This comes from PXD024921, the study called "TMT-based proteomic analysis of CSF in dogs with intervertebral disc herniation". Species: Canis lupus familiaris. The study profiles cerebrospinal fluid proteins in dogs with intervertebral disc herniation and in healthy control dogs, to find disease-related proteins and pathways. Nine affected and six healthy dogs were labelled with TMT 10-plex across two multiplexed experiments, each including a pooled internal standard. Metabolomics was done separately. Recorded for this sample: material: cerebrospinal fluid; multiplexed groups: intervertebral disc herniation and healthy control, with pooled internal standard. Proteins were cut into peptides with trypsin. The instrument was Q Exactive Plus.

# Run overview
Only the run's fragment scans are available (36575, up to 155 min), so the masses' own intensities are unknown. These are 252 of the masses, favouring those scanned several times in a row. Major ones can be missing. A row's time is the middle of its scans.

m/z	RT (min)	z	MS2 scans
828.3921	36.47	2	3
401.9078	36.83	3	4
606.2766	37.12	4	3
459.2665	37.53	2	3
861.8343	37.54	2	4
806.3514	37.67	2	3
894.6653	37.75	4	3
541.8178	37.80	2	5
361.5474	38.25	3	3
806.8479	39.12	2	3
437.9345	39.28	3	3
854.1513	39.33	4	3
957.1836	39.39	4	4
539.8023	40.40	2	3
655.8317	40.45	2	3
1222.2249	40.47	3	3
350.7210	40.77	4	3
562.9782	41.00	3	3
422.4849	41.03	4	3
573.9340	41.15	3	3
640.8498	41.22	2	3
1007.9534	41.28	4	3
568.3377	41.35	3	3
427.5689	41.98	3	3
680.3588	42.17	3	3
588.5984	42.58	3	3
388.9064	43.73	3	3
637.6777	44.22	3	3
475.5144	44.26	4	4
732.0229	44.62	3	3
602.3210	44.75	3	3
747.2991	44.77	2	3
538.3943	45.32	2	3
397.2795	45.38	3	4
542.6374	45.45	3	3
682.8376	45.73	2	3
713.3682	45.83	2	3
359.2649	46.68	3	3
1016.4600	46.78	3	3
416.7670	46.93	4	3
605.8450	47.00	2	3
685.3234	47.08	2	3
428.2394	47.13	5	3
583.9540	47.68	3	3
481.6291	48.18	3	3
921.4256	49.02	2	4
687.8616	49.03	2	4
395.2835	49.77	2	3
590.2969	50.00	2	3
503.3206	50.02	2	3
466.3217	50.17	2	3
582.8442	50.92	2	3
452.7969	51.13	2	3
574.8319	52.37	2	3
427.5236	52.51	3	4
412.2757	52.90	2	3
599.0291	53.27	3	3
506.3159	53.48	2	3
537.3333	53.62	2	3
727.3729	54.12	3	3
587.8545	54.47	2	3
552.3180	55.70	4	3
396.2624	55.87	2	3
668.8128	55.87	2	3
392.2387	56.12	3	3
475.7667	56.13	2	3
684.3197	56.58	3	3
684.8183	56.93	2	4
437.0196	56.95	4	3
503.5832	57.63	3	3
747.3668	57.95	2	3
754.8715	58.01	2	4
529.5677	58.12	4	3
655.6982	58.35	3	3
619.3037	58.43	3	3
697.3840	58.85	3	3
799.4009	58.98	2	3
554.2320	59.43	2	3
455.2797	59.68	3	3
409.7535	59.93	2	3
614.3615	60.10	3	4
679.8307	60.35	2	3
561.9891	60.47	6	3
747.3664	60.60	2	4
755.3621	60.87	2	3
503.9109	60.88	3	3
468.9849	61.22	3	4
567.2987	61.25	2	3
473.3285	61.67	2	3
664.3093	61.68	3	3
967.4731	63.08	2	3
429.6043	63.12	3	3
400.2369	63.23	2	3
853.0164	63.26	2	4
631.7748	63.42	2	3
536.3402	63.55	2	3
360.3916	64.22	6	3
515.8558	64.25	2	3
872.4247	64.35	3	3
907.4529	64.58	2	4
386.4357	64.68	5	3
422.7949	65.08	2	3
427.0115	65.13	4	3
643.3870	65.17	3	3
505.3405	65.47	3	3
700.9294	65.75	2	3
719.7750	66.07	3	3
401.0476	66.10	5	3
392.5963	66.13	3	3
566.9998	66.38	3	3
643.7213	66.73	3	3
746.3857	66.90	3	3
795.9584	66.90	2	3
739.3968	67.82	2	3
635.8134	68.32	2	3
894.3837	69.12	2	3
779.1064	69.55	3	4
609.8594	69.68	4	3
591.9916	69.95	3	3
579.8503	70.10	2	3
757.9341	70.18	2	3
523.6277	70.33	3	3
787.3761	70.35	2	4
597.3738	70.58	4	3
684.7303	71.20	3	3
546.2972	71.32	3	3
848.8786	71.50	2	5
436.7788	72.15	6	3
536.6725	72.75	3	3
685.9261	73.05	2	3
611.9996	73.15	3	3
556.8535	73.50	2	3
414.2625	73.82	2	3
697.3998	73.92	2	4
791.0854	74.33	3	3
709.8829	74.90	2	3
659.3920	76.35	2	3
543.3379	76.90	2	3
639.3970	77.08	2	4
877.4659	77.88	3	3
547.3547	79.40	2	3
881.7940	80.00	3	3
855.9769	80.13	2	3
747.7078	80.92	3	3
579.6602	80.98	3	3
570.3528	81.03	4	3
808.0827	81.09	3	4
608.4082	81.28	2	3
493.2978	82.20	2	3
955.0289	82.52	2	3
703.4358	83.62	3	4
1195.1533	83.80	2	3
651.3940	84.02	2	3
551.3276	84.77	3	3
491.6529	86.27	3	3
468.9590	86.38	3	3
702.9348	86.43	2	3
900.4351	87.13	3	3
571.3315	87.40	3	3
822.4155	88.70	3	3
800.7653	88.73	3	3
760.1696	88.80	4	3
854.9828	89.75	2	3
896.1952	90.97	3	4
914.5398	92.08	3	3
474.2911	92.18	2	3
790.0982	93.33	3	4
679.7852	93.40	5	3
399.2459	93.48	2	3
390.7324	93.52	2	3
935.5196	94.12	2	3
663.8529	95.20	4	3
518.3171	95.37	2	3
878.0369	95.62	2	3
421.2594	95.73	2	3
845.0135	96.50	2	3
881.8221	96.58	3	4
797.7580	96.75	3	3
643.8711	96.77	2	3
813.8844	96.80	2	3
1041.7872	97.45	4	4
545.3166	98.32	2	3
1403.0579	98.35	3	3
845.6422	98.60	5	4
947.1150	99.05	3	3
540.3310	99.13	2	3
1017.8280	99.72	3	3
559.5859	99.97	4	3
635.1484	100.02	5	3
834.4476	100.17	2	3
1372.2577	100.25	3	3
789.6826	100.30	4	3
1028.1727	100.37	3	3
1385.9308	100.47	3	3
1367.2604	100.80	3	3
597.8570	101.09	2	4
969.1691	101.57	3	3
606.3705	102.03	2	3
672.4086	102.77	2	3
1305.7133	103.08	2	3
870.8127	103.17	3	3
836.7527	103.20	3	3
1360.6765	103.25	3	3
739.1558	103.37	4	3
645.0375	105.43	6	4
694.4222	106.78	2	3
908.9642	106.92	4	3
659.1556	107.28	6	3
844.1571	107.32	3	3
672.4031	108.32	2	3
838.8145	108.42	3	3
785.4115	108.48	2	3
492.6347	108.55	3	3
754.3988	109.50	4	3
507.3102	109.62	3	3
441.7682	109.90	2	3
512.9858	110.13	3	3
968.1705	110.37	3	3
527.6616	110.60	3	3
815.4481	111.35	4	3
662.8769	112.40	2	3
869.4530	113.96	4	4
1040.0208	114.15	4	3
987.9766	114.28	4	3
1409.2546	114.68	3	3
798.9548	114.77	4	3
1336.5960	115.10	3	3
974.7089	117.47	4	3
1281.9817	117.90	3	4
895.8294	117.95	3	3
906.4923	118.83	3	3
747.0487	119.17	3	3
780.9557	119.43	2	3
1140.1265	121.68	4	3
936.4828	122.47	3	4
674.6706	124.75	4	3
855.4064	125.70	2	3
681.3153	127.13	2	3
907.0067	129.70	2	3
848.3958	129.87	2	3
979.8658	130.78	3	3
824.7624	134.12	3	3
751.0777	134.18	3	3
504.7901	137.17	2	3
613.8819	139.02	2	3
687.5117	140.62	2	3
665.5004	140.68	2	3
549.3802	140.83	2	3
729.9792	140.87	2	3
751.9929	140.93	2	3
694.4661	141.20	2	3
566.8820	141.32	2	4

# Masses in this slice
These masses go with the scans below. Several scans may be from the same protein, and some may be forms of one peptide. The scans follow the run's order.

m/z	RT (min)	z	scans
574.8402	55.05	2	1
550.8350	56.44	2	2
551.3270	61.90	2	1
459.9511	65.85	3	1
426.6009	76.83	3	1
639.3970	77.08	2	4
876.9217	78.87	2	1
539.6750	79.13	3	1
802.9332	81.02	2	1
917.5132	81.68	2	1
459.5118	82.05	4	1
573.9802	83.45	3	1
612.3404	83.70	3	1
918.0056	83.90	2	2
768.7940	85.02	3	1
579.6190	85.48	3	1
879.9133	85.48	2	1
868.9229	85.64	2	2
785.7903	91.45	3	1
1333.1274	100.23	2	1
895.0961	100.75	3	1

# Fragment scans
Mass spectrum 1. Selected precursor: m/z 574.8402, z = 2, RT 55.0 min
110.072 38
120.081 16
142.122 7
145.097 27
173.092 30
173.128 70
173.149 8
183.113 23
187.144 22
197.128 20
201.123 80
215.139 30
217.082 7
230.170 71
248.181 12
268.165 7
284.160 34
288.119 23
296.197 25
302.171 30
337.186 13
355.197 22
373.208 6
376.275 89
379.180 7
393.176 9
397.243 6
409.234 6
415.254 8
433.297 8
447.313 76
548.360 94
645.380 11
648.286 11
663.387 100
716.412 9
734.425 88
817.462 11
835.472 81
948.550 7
Shortlist:
- ISITADTAK(tmt) (confident)
Protein: Ig-like domain-containing protein (A0A8P0P380)
Assigned peaks:
110.072 38 ?
120.081 16 ?
142.122 7 ?
145.097 27 int TA-28
173.092 30 int TA
173.128 70 a2
173.149 8 ?
183.113 23 b2-18
187.144 22 int IT-28
197.128 20 int IT-18
201.123 80 b2
215.139 30 int IT
217.082 7 int DT
230.170 71 tag ion
248.181 12 ?
268.165 7 ?
284.160 34 int SIT-18
288.119 23 int TAD
296.197 25 b3-18
302.171 30 int SIT
337.186 13 ?
355.197 22 ?
373.208 6 int SITA
376.275 89 y1
379.180 7 ?
393.176 9 ?
397.243 6 b4-18
409.234 6 y6-18^2
415.254 8 b4
433.297 8 ?
447.313 76 y2
548.360 94 y3
645.380 11 y4-18
648.286 11 ?
663.387 100 y4
716.412 9 y5-18
734.425 88 y5
817.462 11 y6-18
835.472 81 y6
948.550 7 y7

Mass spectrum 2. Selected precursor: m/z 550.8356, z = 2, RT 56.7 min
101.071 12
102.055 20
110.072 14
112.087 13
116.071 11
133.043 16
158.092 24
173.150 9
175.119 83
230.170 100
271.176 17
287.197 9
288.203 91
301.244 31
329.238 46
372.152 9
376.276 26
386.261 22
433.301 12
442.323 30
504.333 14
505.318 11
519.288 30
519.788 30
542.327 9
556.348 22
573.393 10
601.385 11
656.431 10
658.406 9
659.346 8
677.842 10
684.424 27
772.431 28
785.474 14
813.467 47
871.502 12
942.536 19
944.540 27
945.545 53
Shortlist:
- (tmt)-VINQELR (confident)
Protein: Apolipoprotein D (APOD, A0A8C0PCD2)
Assigned peaks:
101.071 12 immonium Q
102.055 20 immonium E
110.072 14 ?
112.087 13 immonium R-17
116.071 11 ?
133.043 16 ?
158.092 24 y1-17
173.150 9 ?
175.119 83 y1
230.170 100 tag ion
271.176 17 y2-17
287.197 9 ?
288.203 91 y2
301.244 31 a1
329.238 46 b1
372.152 9 int NQE
376.276 26 ?
386.261 22 ?
433.301 12 ?
442.323 30 b2
504.333 14 ?
505.318 11 ?
519.288 30 ?
519.788 30 ?
542.327 9 parent-17^2
556.348 22 ?
573.393 10 ?
601.385 11 ?
656.431 10 a4
658.406 9 ?
659.346 8 y5
677.842 10 ?
684.424 27 b4
772.431 28 y6
785.474 14 a5
813.467 47 b5
871.502 12 ?
942.536 19 ?
944.540 27 ?
945.545 53 ?

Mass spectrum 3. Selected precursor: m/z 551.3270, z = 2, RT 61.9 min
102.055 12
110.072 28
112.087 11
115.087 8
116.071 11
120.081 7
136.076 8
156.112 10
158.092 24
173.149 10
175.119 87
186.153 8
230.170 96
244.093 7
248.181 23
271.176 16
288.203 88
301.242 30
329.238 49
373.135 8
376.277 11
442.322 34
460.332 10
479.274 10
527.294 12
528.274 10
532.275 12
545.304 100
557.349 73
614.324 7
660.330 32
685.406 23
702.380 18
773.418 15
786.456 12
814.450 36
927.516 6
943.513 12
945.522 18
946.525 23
Against scan 2, this peptide measures about 0.98 Da heavier. Recurring here: that scan's b1, b2, y1 and y2. Shifted by that mass: scan 2's b4 to 685.406, b5 to 814.450, y5 to 660.330, y6 to 773.418.
Shortlist:
- (tmt)-VIN(deam)QELR (confident)
Protein: Apolipoprotein D (APOD, A0A8C0PCD2)
Assigned peaks:
102.055 12 immonium E
110.072 28 ?
112.087 11 immonium R-17
115.087 8 ?
116.071 11 ?
120.081 7 ?
136.076 8 ?
156.112 10 ?
158.092 24 y1-17
173.149 10 ?
175.119 87 y1
186.153 8 ?
230.170 96 tag ion
244.093 7 int N(deam)Q
248.181 23 ?
271.176 16 y2-17
288.203 88 y2
301.242 30 a1
329.238 49 b1
373.135 8 int N(deam)QE
376.277 11 ?
442.322 34 b2
460.332 10 ?
479.274 10 ?
527.294 12 y4-18
528.274 10 y4-17
532.275 12 ?
545.304 100 y4
557.349 73 b3
614.324 7 ?
660.330 32 y5
685.406 23 b4
702.380 18 ?
773.418 15 y6
786.456 12 a5
814.450 36 b5
927.516 6 ?
943.513 12 ?
945.522 18 ?
946.525 23 ?

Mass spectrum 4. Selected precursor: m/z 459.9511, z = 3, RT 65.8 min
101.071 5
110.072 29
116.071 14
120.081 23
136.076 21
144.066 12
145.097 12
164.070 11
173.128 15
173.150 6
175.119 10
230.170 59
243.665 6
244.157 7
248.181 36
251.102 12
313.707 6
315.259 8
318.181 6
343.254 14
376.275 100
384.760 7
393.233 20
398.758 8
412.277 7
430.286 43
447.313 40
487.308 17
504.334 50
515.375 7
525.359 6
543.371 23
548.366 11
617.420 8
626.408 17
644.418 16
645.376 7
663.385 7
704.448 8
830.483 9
Relative to scan 1, the neutral mass is about 229.17 Da heavier. Recurring here: that scan's y1, y2, y3 and y4. Shifted by that mass: scan 1's b2 to 430.286, b4 to 644.418.
Shortlist:
- (tmt)-ISITADTAK(tmt) (confident)
Protein: Ig-like domain-containing protein (A0A8P0P380)
Assigned peaks:
101.071 5 ?
110.072 29 ?
116.071 14 ?
120.081 23 ?
136.076 21 ?
144.066 12 ?
145.097 12 ?
164.070 11 ?
173.128 15 ?
173.150 6 ?
175.119 10 ?
230.170 59 tag ion
243.665 6 ?
244.157 7 ?
248.181 36 ?
251.102 12 ?
313.707 6 ?
315.259 8 a1
318.181 6 ?
343.254 14 b1
376.275 100 y1
384.760 7 ?
393.233 20 ?
398.758 8 ?
412.277 7 b2-18
430.286 43 b2
447.313 40 y2
487.308 17 ?
504.334 50 ?
515.375 7 a3
525.359 6 b3-18
543.371 23 b3
548.366 11 y3
617.420 8 ?
626.408 17 b4-18
644.418 16 b4
645.376 7 y4-18
663.385 7 y4
704.448 8 ?
830.483 9 b6

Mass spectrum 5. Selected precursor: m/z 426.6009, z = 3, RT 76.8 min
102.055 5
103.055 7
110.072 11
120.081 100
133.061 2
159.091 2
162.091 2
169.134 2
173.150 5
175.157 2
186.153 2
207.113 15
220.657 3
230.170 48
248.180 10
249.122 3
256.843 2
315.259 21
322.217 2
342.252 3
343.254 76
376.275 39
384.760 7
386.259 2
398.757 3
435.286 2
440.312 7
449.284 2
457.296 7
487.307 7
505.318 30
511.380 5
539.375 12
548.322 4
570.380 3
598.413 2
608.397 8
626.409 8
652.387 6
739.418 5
Shortlist:
- (tmt)-IPVSFEK(tmt) (confident)
Protein: Apolipoprotein D (APOD, A0A8C0PCD2)
Assigned peaks:
102.055 5 immonium E
103.055 7 ?
110.072 11 ?
120.081 100 immonium F
133.061 2 ?
159.091 2 ?
162.091 2 ?
169.134 2 ?
173.150 5 ?
175.157 2 ?
186.153 2 ?
207.113 15 ?
220.657 3 ?
230.170 48 tag ion
248.180 10 ?
249.122 3 ?
256.843 2 ?
315.259 21 a1
322.217 2 ?
342.252 3 ?
343.254 76 b1
376.275 39 y1
384.760 7 ?
386.259 2 ?
398.757 3 ?
435.286 2 ?
440.312 7 b2
449.284 2 ?
457.296 7 ?
487.307 7 y2-18
505.318 30 y2
511.380 5 a3
539.375 12 b3
548.322 4 ?
570.380 3 ?
598.413 2 a4
608.397 8 b4-18
626.409 8 b4
652.387 6 y3
739.418 5 y4

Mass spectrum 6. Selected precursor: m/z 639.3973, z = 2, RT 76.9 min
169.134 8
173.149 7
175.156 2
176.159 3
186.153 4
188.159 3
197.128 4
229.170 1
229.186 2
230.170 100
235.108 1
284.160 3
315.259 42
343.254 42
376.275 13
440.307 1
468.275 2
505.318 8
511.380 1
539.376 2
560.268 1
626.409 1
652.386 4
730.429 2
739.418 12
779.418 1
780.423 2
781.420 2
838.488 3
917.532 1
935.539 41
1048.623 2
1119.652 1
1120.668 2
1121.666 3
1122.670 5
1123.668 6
The same neutral mass as scan 5, at another charge and at about the same time. Recurring here: scan 5's b1, b2, b3, b4, y1, y2, y3 and y4.
Shortlist:
- (tmt)-IPVSFEK(tmt) (confident)
Protein: Apolipoprotein D (APOD, A0A8C0PCD2)
Assigned peaks:
169.134 8 int PV-28
173.149 7 ?
175.156 2 ?
176.159 3 ?
186.153 4 ?
188.159 3 ?
197.128 4 int PV
229.170 1 ?
229.186 2 ?
230.170 100 tag ion
235.108 1 int SF
284.160 3 int PVS
315.259 42 a1
343.254 42 b1
376.275 13 y1
440.307 1 b2
468.275 2 y6^2
505.318 8 y2
511.380 1 a3
539.376 2 b3
560.268 1 int PVSFE
626.409 1 b4
652.386 4 y3
730.429 2 ?
739.418 12 y4
779.418 1 ?
780.423 2 ?
781.420 2 ?
838.488 3 y5
917.532 1 y6-18
935.539 41 y6
1048.623 2 ?
1119.652 1 ?
1120.668 2 ?
1121.666 3 ?
1122.670 5 ?
1123.668 6 ?

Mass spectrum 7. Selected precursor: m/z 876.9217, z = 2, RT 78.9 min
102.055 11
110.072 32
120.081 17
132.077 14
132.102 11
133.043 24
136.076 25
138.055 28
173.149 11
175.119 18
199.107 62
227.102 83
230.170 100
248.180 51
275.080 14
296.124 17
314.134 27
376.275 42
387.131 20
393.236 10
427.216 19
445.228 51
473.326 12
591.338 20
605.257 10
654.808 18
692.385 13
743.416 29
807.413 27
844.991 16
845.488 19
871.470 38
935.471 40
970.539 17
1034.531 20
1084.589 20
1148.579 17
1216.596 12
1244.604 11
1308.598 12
Shortlist:
- (tmt)-M(ox)TITDQVNC(cam)PESL (confident)
Protein: Apolipoprotein D (APOD, A0A8C0PCD2)
Assigned peaks:
102.055 11 immonium E
110.072 32 ?
120.081 17 ?
132.077 14 ?
132.102 11 y1
133.043 24 immonium C(cam)
136.076 25 ?
138.055 28 ?
173.149 11 ?
175.119 18 ?
199.107 62 ?
227.102 83 ?
230.170 100 tag ion
248.180 51 ?
275.080 14 ?
296.124 17 int PES-18
314.134 27 int PES
376.275 42 ?
387.131 20 int C(cam)PE
393.236 10 ?
427.216 19 y4-18
445.228 51 y4
473.326 12 ?
591.338 20 b3
605.257 10 y5
654.808 18 ?
692.385 13 b4
743.416 29 b5-64
807.413 27 b5
844.991 16 ?
845.488 19 ?
871.470 38 b6-64
935.471 40 b6
970.539 17 b7-64
1034.531 20 b7
1084.589 20 b8-64
1148.579 17 b8
1216.596 12 ?
1244.604 11 b9-64
1308.598 12 b9

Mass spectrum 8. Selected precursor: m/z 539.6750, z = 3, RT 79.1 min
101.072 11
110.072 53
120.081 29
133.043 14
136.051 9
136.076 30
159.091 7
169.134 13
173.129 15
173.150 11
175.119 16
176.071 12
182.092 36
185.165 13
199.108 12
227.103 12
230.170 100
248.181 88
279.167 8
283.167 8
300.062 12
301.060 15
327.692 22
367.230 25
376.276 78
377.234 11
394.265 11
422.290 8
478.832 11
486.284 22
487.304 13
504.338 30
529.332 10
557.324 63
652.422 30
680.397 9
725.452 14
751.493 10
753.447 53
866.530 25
Shortlist:
- (tmt)-AGQAPVLVIYK(tmt) (confident)
Protein: Ig-like domain-containing protein (A0A8C0YSA4)
Assigned peaks:
101.072 11 immonium Q
110.072 53 ?
120.081 29 ?
133.043 14 ?
136.051 9 ?
136.076 30 immonium Y
159.091 7 ?
169.134 13 ?
173.129 15 ?
173.150 11 ?
175.119 16 ?
176.071 12 ?
182.092 36 ?
185.165 13 ?
199.108 12 ?
227.103 12 ?
230.170 100 tag ion
248.181 88 ?
279.167 8 ?
283.167 8 ?
300.062 12 ?
301.060 15 ?
327.692 22 ?
367.230 25 ?
376.276 78 y1
377.234 11 ?
394.265 11 ?
422.290 8 ?
478.832 11 ?
486.284 22 b3
487.304 13 ?
504.338 30 ?
529.332 10 a4
557.324 63 b4
652.422 30 y3
680.397 9 ?
725.452 14 a6
751.493 10 y4
753.447 53 b6
866.530 25 b7

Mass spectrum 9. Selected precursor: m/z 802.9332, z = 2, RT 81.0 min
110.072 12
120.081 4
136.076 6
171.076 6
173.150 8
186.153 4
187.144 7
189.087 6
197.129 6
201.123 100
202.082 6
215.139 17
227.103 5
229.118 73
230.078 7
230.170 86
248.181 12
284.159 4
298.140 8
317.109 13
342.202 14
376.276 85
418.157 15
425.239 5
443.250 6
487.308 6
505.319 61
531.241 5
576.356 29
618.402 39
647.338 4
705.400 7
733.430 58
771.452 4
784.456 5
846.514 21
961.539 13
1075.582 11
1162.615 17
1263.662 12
Shortlist:
- DILTSNDIDIEK(tmt) (confident)
Protein: Apolipoprotein D (APOD, A0A8C0PCD2)
Assigned peaks:
110.072 12 ?
120.081 4 ?
136.076 6 ?
171.076 6 int TS-18
173.150 8 ?
186.153 4 ?
187.144 7 int LT-28
189.087 6 int TS
197.129 6 int LT-18
201.123 100 a2
202.082 6 int SN
215.139 17 int LT
227.103 5 ?
229.118 73 b2
230.078 7 int ND
230.170 86 tag ion
248.181 12 ?
284.159 4 ?
298.140 8 ?
317.109 13 int SND
342.202 14 b3
376.276 85 y1
418.157 15 int TSND
425.239 5 b4-18
443.250 6 b4
487.308 6 y2-18
505.319 61 y2
531.241 5 ?
576.356 29 ?
618.402 39 y3
647.338 4 ?
705.400 7 ?
733.430 58 y4
771.452 4 ?
784.456 5 ?
846.514 21 y5
961.539 13 y6
1075.582 11 y7
1162.615 17 y8
1263.662 12 y9

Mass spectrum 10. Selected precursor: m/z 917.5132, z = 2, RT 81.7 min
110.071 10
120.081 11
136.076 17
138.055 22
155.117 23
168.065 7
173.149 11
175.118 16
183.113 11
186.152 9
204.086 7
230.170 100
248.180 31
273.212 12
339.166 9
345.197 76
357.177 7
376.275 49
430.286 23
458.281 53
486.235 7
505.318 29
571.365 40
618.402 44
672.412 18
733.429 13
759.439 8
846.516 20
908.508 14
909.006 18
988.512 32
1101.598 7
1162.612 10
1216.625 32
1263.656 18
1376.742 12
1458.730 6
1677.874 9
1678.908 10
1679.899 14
Against scan 9, this peptide measures about 229.16 Da heavier. The peaks in common include scan 9's y1, y2, y3, y4, y5, y8 and y9. Moved by the same mass: that scan's b2 to 458.281, b3 to 571.365, b4 to 672.412.
Shortlist:
- (tmt)-DILTSNDIDIEK(tmt) (confident)
Protein: Apolipoprotein D (APOD, A0A8C0PCD2)
Assigned peaks:
110.071 10 ?
120.081 11 ?
136.076 17 ?
138.055 22 ?
155.117 23 ?
168.065 7 ?
173.149 11 ?
175.118 16 ?
183.113 11 ?
186.152 9 ?
204.086 7 ?
230.170 100 tag ion
248.180 31 ?
273.212 12 ?
339.166 9 ?
345.197 76 b1
357.177 7 ?
376.275 49 y1
430.286 23 a2
458.281 53 b2
486.235 7 ?
505.318 29 y2
571.365 40 b3
618.402 44 y3
672.412 18 b4
733.429 13 y4
759.439 8 b5
846.516 20 y5
908.508 14 parent-18^2
909.006 18 parent-17^2
988.512 32 b7
1101.598 7 b8
1162.612 10 y8
1216.625 32 b9
1263.656 18 y9
1376.742 12 y10
1458.730 6 ?
1677.874 9 ?
1678.908 10 ?
1679.899 14 ?

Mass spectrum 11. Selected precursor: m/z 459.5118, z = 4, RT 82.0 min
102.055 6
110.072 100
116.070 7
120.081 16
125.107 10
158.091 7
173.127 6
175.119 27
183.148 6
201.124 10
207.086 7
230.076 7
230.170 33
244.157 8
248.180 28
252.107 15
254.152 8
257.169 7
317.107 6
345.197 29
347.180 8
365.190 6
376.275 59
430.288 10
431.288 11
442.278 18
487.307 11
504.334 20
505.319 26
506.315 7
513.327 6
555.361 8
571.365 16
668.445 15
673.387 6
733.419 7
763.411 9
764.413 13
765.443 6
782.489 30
Shortlist:
- (tmt)-DILTSNDIDIEK(tmt) picked at isotope +1 (fairly confident)
Protein: Apolipoprotein D (APOD, A0A8C0PCD2)
Assigned peaks:
102.055 6 immonium E
110.072 100 ?
116.070 7 ?
120.081 16 ?
125.107 10 ?
158.091 7 ?
173.127 6 ?
175.119 27 ?
183.148 6 ?
201.124 10 ?
207.086 7 ?
230.076 7 ?
230.170 33 tag ion
244.157 8 y2-18^2
248.180 28 ?
252.107 15 ?
254.152 8 ?
257.169 7 ?
317.107 6 int SND
345.197 29 b1
347.180 8 ?
365.190 6 ?
376.275 59 y1
430.288 10 a2
431.288 11 ?
442.278 18 ?
487.307 11 y2-18
504.334 20 ?
505.319 26 y2
506.315 7 ?
513.327 6 ?
555.361 8 ?
571.365 16 b3
668.445 15 ?
673.387 6 ?
733.419 7 ?
763.411 9 ?
764.413 13 ?
765.443 6 ?
782.489 30 ?

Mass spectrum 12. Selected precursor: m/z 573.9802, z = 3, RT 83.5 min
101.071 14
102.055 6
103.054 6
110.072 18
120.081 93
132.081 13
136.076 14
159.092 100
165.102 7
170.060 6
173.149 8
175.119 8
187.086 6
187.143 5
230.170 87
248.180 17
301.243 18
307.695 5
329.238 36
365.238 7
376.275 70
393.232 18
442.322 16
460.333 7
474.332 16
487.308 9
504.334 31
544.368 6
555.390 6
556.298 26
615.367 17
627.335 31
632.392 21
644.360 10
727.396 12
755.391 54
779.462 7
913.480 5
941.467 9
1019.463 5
Shortlist:
- (tmt)-YYAQWFQQK(tmt) (confident)
Protein: Ig-like domain-containing protein (A0A8C0YSA4)
Assigned peaks:
101.071 14 immonium Q
102.055 6 ?
103.054 6 ?
110.072 18 ?
120.081 93 immonium F
132.081 13 ?
136.076 14 immonium Y
159.092 100 immonium W
165.102 7 ?
170.060 6 ?
173.149 8 ?
175.119 8 ?
187.086 6 ?
187.143 5 ?
230.170 87 tag ion
248.180 17 ?
301.243 18 ?
307.695 5 ?
329.238 36 ?
365.238 7 a1
376.275 70 y1
393.232 18 b1
442.322 16 ?
460.333 7 ?
474.332 16 ?
487.308 9 y2-17
504.334 31 y2
544.368 6 ?
555.390 6 ?
556.298 26 b2
615.367 17 y3-17
627.335 31 b3
632.392 21 y3
644.360 10 ?
727.396 12 a4
755.391 54 b4
779.462 7 y4
913.480 5 a5
941.467 9 b5
1019.463 5 ?

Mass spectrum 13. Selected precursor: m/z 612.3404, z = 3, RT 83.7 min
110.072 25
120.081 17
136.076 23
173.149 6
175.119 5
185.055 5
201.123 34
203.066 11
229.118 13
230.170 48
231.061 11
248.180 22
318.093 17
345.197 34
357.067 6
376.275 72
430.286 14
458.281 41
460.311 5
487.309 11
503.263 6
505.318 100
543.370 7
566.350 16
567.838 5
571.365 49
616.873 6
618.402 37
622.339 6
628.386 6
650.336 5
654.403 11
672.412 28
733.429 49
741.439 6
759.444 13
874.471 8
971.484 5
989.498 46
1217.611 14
Against scan 10, this peptide measures about 0.99 Da heavier. The peaks in common include scan 10's b2, b3, b4, b5, y1, y2, y3 and y4. Shifted by that mass: that scan's b7 to 989.498, b9 to 1217.611.
Shortlist:
- (tmt)-DILTSN(deam)DIDIEK(tmt) (confident)
Protein: Apolipoprotein D (APOD, A0A8C0PCD2)
Assigned peaks:
110.072 25 ?
120.081 17 ?
136.076 23 ?
173.149 6 ?
175.119 5 ?
185.055 5 int SN(deam)-18
201.123 34 int DI-28
203.066 11 int SN(deam)
229.118 13 int DI
230.170 48 tag ion
231.061 11 int N(deam)D
248.180 22 ?
318.093 17 int SN(deam)D
345.197 34 b1
357.067 6 ?
376.275 72 y1
430.286 14 a2
458.281 41 b2
460.311 5 ?
487.309 11 y2-18
503.263 6 ?
505.318 100 y2
543.370 7 a3
566.350 16 ?
567.838 5 ?
571.365 49 b3
616.873 6 ?
618.402 37 y3
622.339 6 ?
628.386 6 ?
650.336 5 ?
654.403 11 b4-18
672.412 28 b4
733.429 49 y4
741.439 6 b5-18
759.444 13 b5
874.471 8 b6
971.484 5 b7-18
989.498 46 b7
1217.611 14 b9

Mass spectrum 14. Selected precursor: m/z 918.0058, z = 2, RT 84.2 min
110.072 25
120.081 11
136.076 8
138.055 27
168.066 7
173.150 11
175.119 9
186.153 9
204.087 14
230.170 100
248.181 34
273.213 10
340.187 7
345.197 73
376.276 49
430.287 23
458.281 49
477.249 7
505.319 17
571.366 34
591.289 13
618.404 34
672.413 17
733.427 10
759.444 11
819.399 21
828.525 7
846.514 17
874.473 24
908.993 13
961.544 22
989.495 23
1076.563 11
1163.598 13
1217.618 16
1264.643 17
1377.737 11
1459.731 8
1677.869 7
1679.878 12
The same neutral mass as scan 13, at another charge and at about the same time. Recurring here: that scan's b5, b6, b7, b9, y1, y2, y3 and y4.
Shortlist:
- (tmt)-DILTSN(deam)DIDIEK(tmt) (confident)
Protein: Apolipoprotein D (APOD, A0A8C0PCD2)
Assigned peaks:
110.072 25 ?
120.081 11 ?
136.076 8 ?
138.055 27 ?
168.066 7 ?
173.150 11 ?
175.119 9 ?
186.153 9 ?
204.087 14 ?
230.170 100 tag ion
248.181 34 ?
273.213 10 ?
340.187 7 ?
345.197 73 b1
376.276 49 y1
430.287 23 a2
458.281 49 b2
477.249 7 ?
505.319 17 y2
571.366 34 b3
591.289 13 ?
618.404 34 y3
672.413 17 b4
733.427 10 y4
759.444 11 b5
819.399 21 ?
828.525 7 ?
846.514 17 y5
874.473 24 b6
908.993 13 parent-18^2
961.544 22 y6
989.495 23 b7
1076.563 11 y7
1163.598 13 y8
1217.618 16 b9
1264.643 17 y9
1377.737 11 y10
1459.731 8 b11
1677.869 7 ?
1679.878 12 ?

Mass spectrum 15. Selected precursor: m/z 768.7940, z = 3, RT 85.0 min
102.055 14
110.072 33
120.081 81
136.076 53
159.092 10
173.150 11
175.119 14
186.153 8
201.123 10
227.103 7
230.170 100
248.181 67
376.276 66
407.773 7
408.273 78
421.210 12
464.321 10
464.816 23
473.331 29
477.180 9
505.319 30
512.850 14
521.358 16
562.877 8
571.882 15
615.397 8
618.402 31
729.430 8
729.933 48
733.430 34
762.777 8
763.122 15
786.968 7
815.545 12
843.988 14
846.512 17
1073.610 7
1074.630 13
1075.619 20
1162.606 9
Relative to scan 10, the neutral mass is about 470.35 Da heavier. The peaks in common include that scan's y1, y2, y3, y4, y5 and y8. Shifted by that mass: scan 10's b1 to 815.545 (b3 here).
Shortlist:
- (tmt)-LK(tmt)DILTSNDIDIEK(tmt) (confident)
Protein: Apolipoprotein D (APOD, A0A8C0PCD2)
Assigned peaks:
102.055 14 immonium E
110.072 33 ?
120.081 81 ?
136.076 53 ?
159.092 10 ?
173.150 11 ?
175.119 14 ?
186.153 8 ?
201.123 10 ?
227.103 7 ?
230.170 100 tag ion
248.181 67 ?
376.276 66 y1
407.773 7 ?
408.273 78 b3^2
421.210 12 ?
464.321 10 ?
464.816 23 b4^2
473.331 29 ?
477.180 9 ?
505.319 30 y2
512.850 14 ?
521.358 16 b5^2
562.877 8 b6-18^2
571.882 15 b6^2
615.397 8 b7^2
618.402 31 y3
729.430 8 ?
729.933 48 b9^2
733.430 34 y4
762.777 8 ?
763.122 15 parent-17^3
786.968 7 ?
815.545 12 b3
843.988 14 b11^2
846.512 17 y5
1073.610 7 ?
1074.630 13 ?
1075.619 20 ?
1162.606 9 y8

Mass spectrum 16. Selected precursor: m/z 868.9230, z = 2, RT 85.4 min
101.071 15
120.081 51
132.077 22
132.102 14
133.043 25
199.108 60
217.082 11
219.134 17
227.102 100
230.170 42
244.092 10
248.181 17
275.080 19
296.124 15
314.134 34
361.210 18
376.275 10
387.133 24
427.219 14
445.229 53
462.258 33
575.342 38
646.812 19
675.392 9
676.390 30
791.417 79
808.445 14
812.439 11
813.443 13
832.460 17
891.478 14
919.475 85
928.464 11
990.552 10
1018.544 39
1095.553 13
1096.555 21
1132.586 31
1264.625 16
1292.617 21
Relative to scan 7, this peptide measures about 16.00 Da lighter. Recurring here: scan 7's y1 and y4. Moved by the same mass: scan 7's b3 to 575.342, b4 to 676.390, b5 to 791.417, b6 to 919.475, b7 to 1018.544.
Shortlist:
- (tmt)-MTITDQVNC(cam)PESL (confident)
Protein: Apolipoprotein D (APOD, A0A8C0PCD2)
Assigned peaks:
101.071 15 immonium Q
120.081 51 ?
132.077 22 ?
132.102 14 y1
133.043 25 immonium C(cam)
199.108 60 int PE-28
217.082 11 int TD
219.134 17 y2
227.102 100 int PE
230.170 42 tag ion
244.092 10 int DQ
248.181 17 ?
275.080 19 int NC(cam)
296.124 15 int PES-18
314.134 34 int PES
361.210 18 b1
376.275 10 ?
387.133 24 int C(cam)PE
427.219 14 y4-18
445.229 53 y4
462.258 33 b2
575.342 38 b3
646.812 19 ?
675.392 9 ?
676.390 30 b4
791.417 79 b5
808.445 14 ?
812.439 11 ?
813.443 13 ?
832.460 17 ?
891.478 14 a6
919.475 85 b6
928.464 11 ?
990.552 10 a7
1018.544 39 b7
1095.553 13 ?
1096.555 21 ?
1132.586 31 b8
1264.625 16 a9
1292.617 21 b9

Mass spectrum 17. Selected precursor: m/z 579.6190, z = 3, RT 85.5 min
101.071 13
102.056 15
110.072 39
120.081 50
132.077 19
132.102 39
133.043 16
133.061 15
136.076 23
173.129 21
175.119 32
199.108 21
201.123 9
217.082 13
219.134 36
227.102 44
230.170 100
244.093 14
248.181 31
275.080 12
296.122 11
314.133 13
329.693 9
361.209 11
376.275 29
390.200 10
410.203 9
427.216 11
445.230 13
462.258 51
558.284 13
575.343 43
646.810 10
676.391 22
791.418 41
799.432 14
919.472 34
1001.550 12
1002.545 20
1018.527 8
The same neutral mass as scan 16, at another charge and at about the same time. The peaks in common include that scan's b2, b3, b4, b5, b6, y1, y2 and y4.
Shortlist:
- (tmt)-MTITDQVNC(cam)PESL (confident)
Protein: Apolipoprotein D (APOD, A0A8C0PCD2)
Assigned peaks:
101.071 13 immonium Q
102.056 15 immonium E
110.072 39 ?
120.081 50 ?
132.077 19 ?
132.102 39 y1
133.043 16 immonium C(cam)
133.061 15 ?
136.076 23 ?
173.129 21 ?
175.119 32 ?
199.108 21 ?
201.123 9 y2-18
217.082 13 ?
219.134 36 y2
227.102 44 ?
230.170 100 tag ion
244.093 14 ?
248.181 31 ?
275.080 12 ?
296.122 11 int PES-18
314.133 13 int PES
329.693 9 ?
361.209 11 b1
376.275 29 ?
390.200 10 ?
410.203 9 ?
427.216 11 y4-18
445.230 13 y4
462.258 51 b2
558.284 13 ?
575.343 43 b3
646.810 10 ?
676.391 22 b4
791.418 41 b5
799.432 14 ?
919.472 34 b6
1001.550 12 ?
1002.545 20 ?
1018.527 8 ?

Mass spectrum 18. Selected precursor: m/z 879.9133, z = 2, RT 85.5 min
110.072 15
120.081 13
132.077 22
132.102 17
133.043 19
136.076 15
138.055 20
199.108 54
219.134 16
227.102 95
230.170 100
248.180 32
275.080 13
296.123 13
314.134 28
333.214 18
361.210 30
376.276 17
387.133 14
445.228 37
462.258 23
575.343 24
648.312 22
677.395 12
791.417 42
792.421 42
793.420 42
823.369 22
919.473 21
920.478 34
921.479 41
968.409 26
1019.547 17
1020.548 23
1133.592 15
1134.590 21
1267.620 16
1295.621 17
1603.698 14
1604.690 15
Relative to scan 17, the neutral mass is about 21.98 Da heavier. Shared peaks include scan 17's b1, b2, b3, b5, b6, y1 and y2.
Shortlist:
- (tmt)-MTITDQVNC(cam)PESL with a sodium ion in place of a proton (+21.982 Da); the site is not settled (fairly confident)
Protein: Apolipoprotein D (APOD, A0A8C0PCD2)
Assigned peaks:
110.072 15 ?
120.081 13 ?
132.077 22 ?
132.102 17 y1
133.043 19 immonium C(cam)
136.076 15 ?
138.055 20 ?
199.108 54 ?
219.134 16 y2
227.102 95 ?
230.170 100 tag ion
248.180 32 ?
275.080 13 ?
296.123 13 ?
314.134 28 ?
333.214 18 a1
361.210 30 b1
376.276 17 ?
387.133 14 ?
445.228 37 ?
462.258 23 b2
575.343 24 b3
648.312 22 ?
677.395 12 ?
791.417 42 b5
792.421 42 b5 M+1
793.420 42 b5 M+2
823.369 22 ?
919.473 21 b6
920.478 34 ?
921.479 41 ?
968.409 26 y8
1019.547 17 ?
1020.548 23 ?
1133.592 15 ?
1134.590 21 ?
1267.620 16 ?
1295.621 17 ?
1603.698 14 ?
1604.690 15 ?

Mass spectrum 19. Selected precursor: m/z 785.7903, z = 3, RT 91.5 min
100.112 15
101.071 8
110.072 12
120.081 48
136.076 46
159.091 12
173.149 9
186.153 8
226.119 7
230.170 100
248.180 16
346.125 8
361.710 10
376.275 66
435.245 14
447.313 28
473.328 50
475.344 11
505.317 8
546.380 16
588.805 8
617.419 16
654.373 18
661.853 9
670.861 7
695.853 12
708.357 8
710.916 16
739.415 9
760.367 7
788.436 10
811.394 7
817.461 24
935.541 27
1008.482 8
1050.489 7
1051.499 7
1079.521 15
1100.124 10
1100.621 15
Against scan 5, the neutral mass is about 1077.57 Da heavier. The peaks in common include that scan's y1, y2 and y4.
Shortlist:
- (tmt)-WYEIEK(tmt)IPVSFEK(tmt) (confident)
Protein: Apolipoprotein D (APOD, A0A8C0PCD2)
Assigned peaks:
100.112 15 ?
101.071 8 ?
110.072 12 ?
120.081 48 immonium F
136.076 46 immonium Y
159.091 12 immonium W
173.149 9 ?
186.153 8 ?
226.119 7 ?
230.170 100 tag ion
248.180 16 ?
346.125 8 ?
361.710 10 ?
376.275 66 y1
435.245 14 ?
447.313 28 ?
473.328 50 ?
475.344 11 ?
505.317 8 y2
546.380 16 ?
588.805 8 ?
617.419 16 ?
654.373 18 b6^2
661.853 9 ?
670.861 7 ?
695.853 12 ?
708.357 8 b3
710.916 16 b7^2
739.415 9 y4
760.367 7 ?
788.436 10 ?
811.394 7 ?
817.461 24 ?
935.541 27 y6
1008.482 8 ?
1050.489 7 ?
1051.499 7 ?
1079.521 15 ?
1100.124 10 ?
1100.621 15 ?

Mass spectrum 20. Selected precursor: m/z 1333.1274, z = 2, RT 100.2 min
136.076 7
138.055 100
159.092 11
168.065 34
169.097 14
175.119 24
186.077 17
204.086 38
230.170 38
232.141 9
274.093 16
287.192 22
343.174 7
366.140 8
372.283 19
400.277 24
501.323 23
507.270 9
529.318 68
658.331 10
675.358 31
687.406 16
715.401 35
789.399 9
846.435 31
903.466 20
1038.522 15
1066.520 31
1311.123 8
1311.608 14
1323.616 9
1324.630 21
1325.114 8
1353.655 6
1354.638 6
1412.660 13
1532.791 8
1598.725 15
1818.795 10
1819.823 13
Shortlist:
- (tmt)-GLEWMGYWTGSTNYNPAFQGR picked at isotope +1 (confident)
Protein: Ig-like domain-containing protein (A0A8P0P380)
Assigned peaks:
136.076 7 immonium Y
138.055 100 ?
159.092 11 immonium W
168.065 34 ?
169.097 14 int PA
175.119 24 y1
186.077 17 ?
204.086 38 ?
230.170 38 tag ion
232.141 9 y2
274.093 16 ?
287.192 22 b1
343.174 7 y3-17
366.140 8 ?
372.283 19 a2
400.277 24 b2
501.323 23 a3
507.270 9 y4
529.318 68 b3
658.331 10 y6-17
675.358 31 y6
687.406 16 a4
715.401 35 b4
789.399 9 y7
846.435 31 b5
903.466 20 b6
1038.522 15 a7
1066.520 31 b7
1311.123 8 ?
1311.608 14 y12
1323.616 9 parent-18^2
1324.630 21 ?
1325.114 8 ?
1353.655 6 b9
1354.638 6 ?
1412.660 13 y13
1532.791 8 ?
1598.725 15 b12
1818.795 10 y16
1819.823 13 ?

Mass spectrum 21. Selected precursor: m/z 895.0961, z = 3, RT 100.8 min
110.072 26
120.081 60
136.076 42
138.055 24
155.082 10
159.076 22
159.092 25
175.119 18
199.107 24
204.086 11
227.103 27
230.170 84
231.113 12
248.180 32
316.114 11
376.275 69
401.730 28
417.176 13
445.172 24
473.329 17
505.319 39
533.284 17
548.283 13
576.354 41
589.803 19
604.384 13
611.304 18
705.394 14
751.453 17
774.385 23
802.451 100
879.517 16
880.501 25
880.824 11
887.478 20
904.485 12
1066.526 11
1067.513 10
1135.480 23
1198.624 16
Shortlist:
- (tmt)-GLEWMGYWTGSTNYNP(ox)AFQGR picked at isotope +3 (doubtful)
- (tmt)-GLEWM(ox)GYWTGSTNYNPAFQGR picked at isotope +3 (doubtful)
- (tmt)-GLEWMGYW(ox)TGSTNYNPAFQGR picked at isotope +3 (doubtful)
Protein: Ig-like domain-containing protein (A0A8P0P380), if the peptide is right
Assigned peaks under the best match:
110.072 26 ?
120.081 60 immonium F
136.076 42 immonium Y
138.055 24 ?
155.082 10 ?
159.076 22 ?
159.092 25 immonium W
175.119 18 y1
199.107 24 ?
204.086 11 ?
227.103 27 ?
230.170 84 tag ion
231.113 12 ?
248.180 32 ?
316.114 11 ?
376.275 69 ?
401.730 28 ?
417.176 13 ?
445.172 24 ?
473.329 17 ?
505.319 39 ?
533.284 17 ?
548.283 13 ?
576.354 41 ?
589.803 19 ?
604.384 13 ?
611.304 18 ?
705.394 14 ?
751.453 17 ?
774.385 23 ?
802.451 100 ?
879.517 16 ?
880.501 25 ?
880.824 11 ?
887.478 20 ?
904.485 12 ?
1066.526 11 b7
1067.513 10 ?
1135.480 23 ?
1198.624 16 ?

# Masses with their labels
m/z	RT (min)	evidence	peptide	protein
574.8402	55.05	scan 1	ISITADTAK(tmt)	Ig-like domain-containing protein (A0A8P0P380)
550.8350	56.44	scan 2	(tmt)-VINQELR	APOD
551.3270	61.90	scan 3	(tmt)-VIN(deam)QELR	APOD
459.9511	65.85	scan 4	(tmt)-ISITADTAK(tmt)	Ig-like domain-containing protein (A0A8P0P380)
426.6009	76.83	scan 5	(tmt)-IPVSFEK(tmt)	APOD
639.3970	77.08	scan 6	(tmt)-IPVSFEK(tmt)	APOD
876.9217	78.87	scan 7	(tmt)-M(ox)TITDQVNC(cam)PESL	APOD
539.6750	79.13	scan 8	(tmt)-AGQAPVLVIYK(tmt)	Ig-like domain-containing protein (A0A8C0YSA4)
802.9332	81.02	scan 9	DILTSNDIDIEK(tmt)	APOD
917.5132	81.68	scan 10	(tmt)-DILTSNDIDIEK(tmt)	APOD
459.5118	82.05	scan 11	(tmt)-DILTSNDIDIEK(tmt) picked at isotope +1	APOD
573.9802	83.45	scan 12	(tmt)-YYAQWFQQK(tmt)	Ig-like domain-containing protein (A0A8C0YSA4)
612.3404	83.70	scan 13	(tmt)-DILTSN(deam)DIDIEK(tmt)	APOD
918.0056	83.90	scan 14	(tmt)-DILTSN(deam)DIDIEK(tmt)	APOD
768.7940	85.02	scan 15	(tmt)-LK(tmt)DILTSNDIDIEK(tmt)	APOD
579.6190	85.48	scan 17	(tmt)-MTITDQVNC(cam)PESL	APOD
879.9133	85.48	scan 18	(tmt)-MTITDQVNC(cam)PESL and a sodium ion in place of a proton (+21.982 Da), position not fixed by the fragments	APOD
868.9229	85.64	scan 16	(tmt)-MTITDQVNC(cam)PESL	APOD
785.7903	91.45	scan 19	(tmt)-WYEIEK(tmt)IPVSFEK(tmt)	APOD
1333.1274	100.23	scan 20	(tmt)-GLEWMGYWTGSTNYNPAFQGR picked at isotope +1	Ig-like domain-containing protein (A0A8P0P380)
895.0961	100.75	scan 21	(tmt)-GLEWMGYWTGSTNYNP(ox)AFQGR picked at isotope +3 (only a guess)	Ig-like domain-containing protein (A0A8P0P380), if the peptide is right

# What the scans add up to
- Scans 1, 4 and 20: 2 peptides of Ig-like domain-containing protein (A0A8P0P380). These scans cover residues 64-93 of its 203 residues. Scan 21 may belong here too.
- Scans 2, 3, 5, 6, 7, 9, 10, 11, 13, 14, 15, 16, 17, 18 and 19: 6 peptides of Apolipoprotein D (APOD, A0A8C0PCD2). These scans cover residues 84-96, 114-120 and 201-227 of its 227 residues.
- Scans 8 and 12: 2 peptides of Ig-like domain-containing protein (A0A8C0YSA4). These scans cover residues 49-68 of its 176 residues.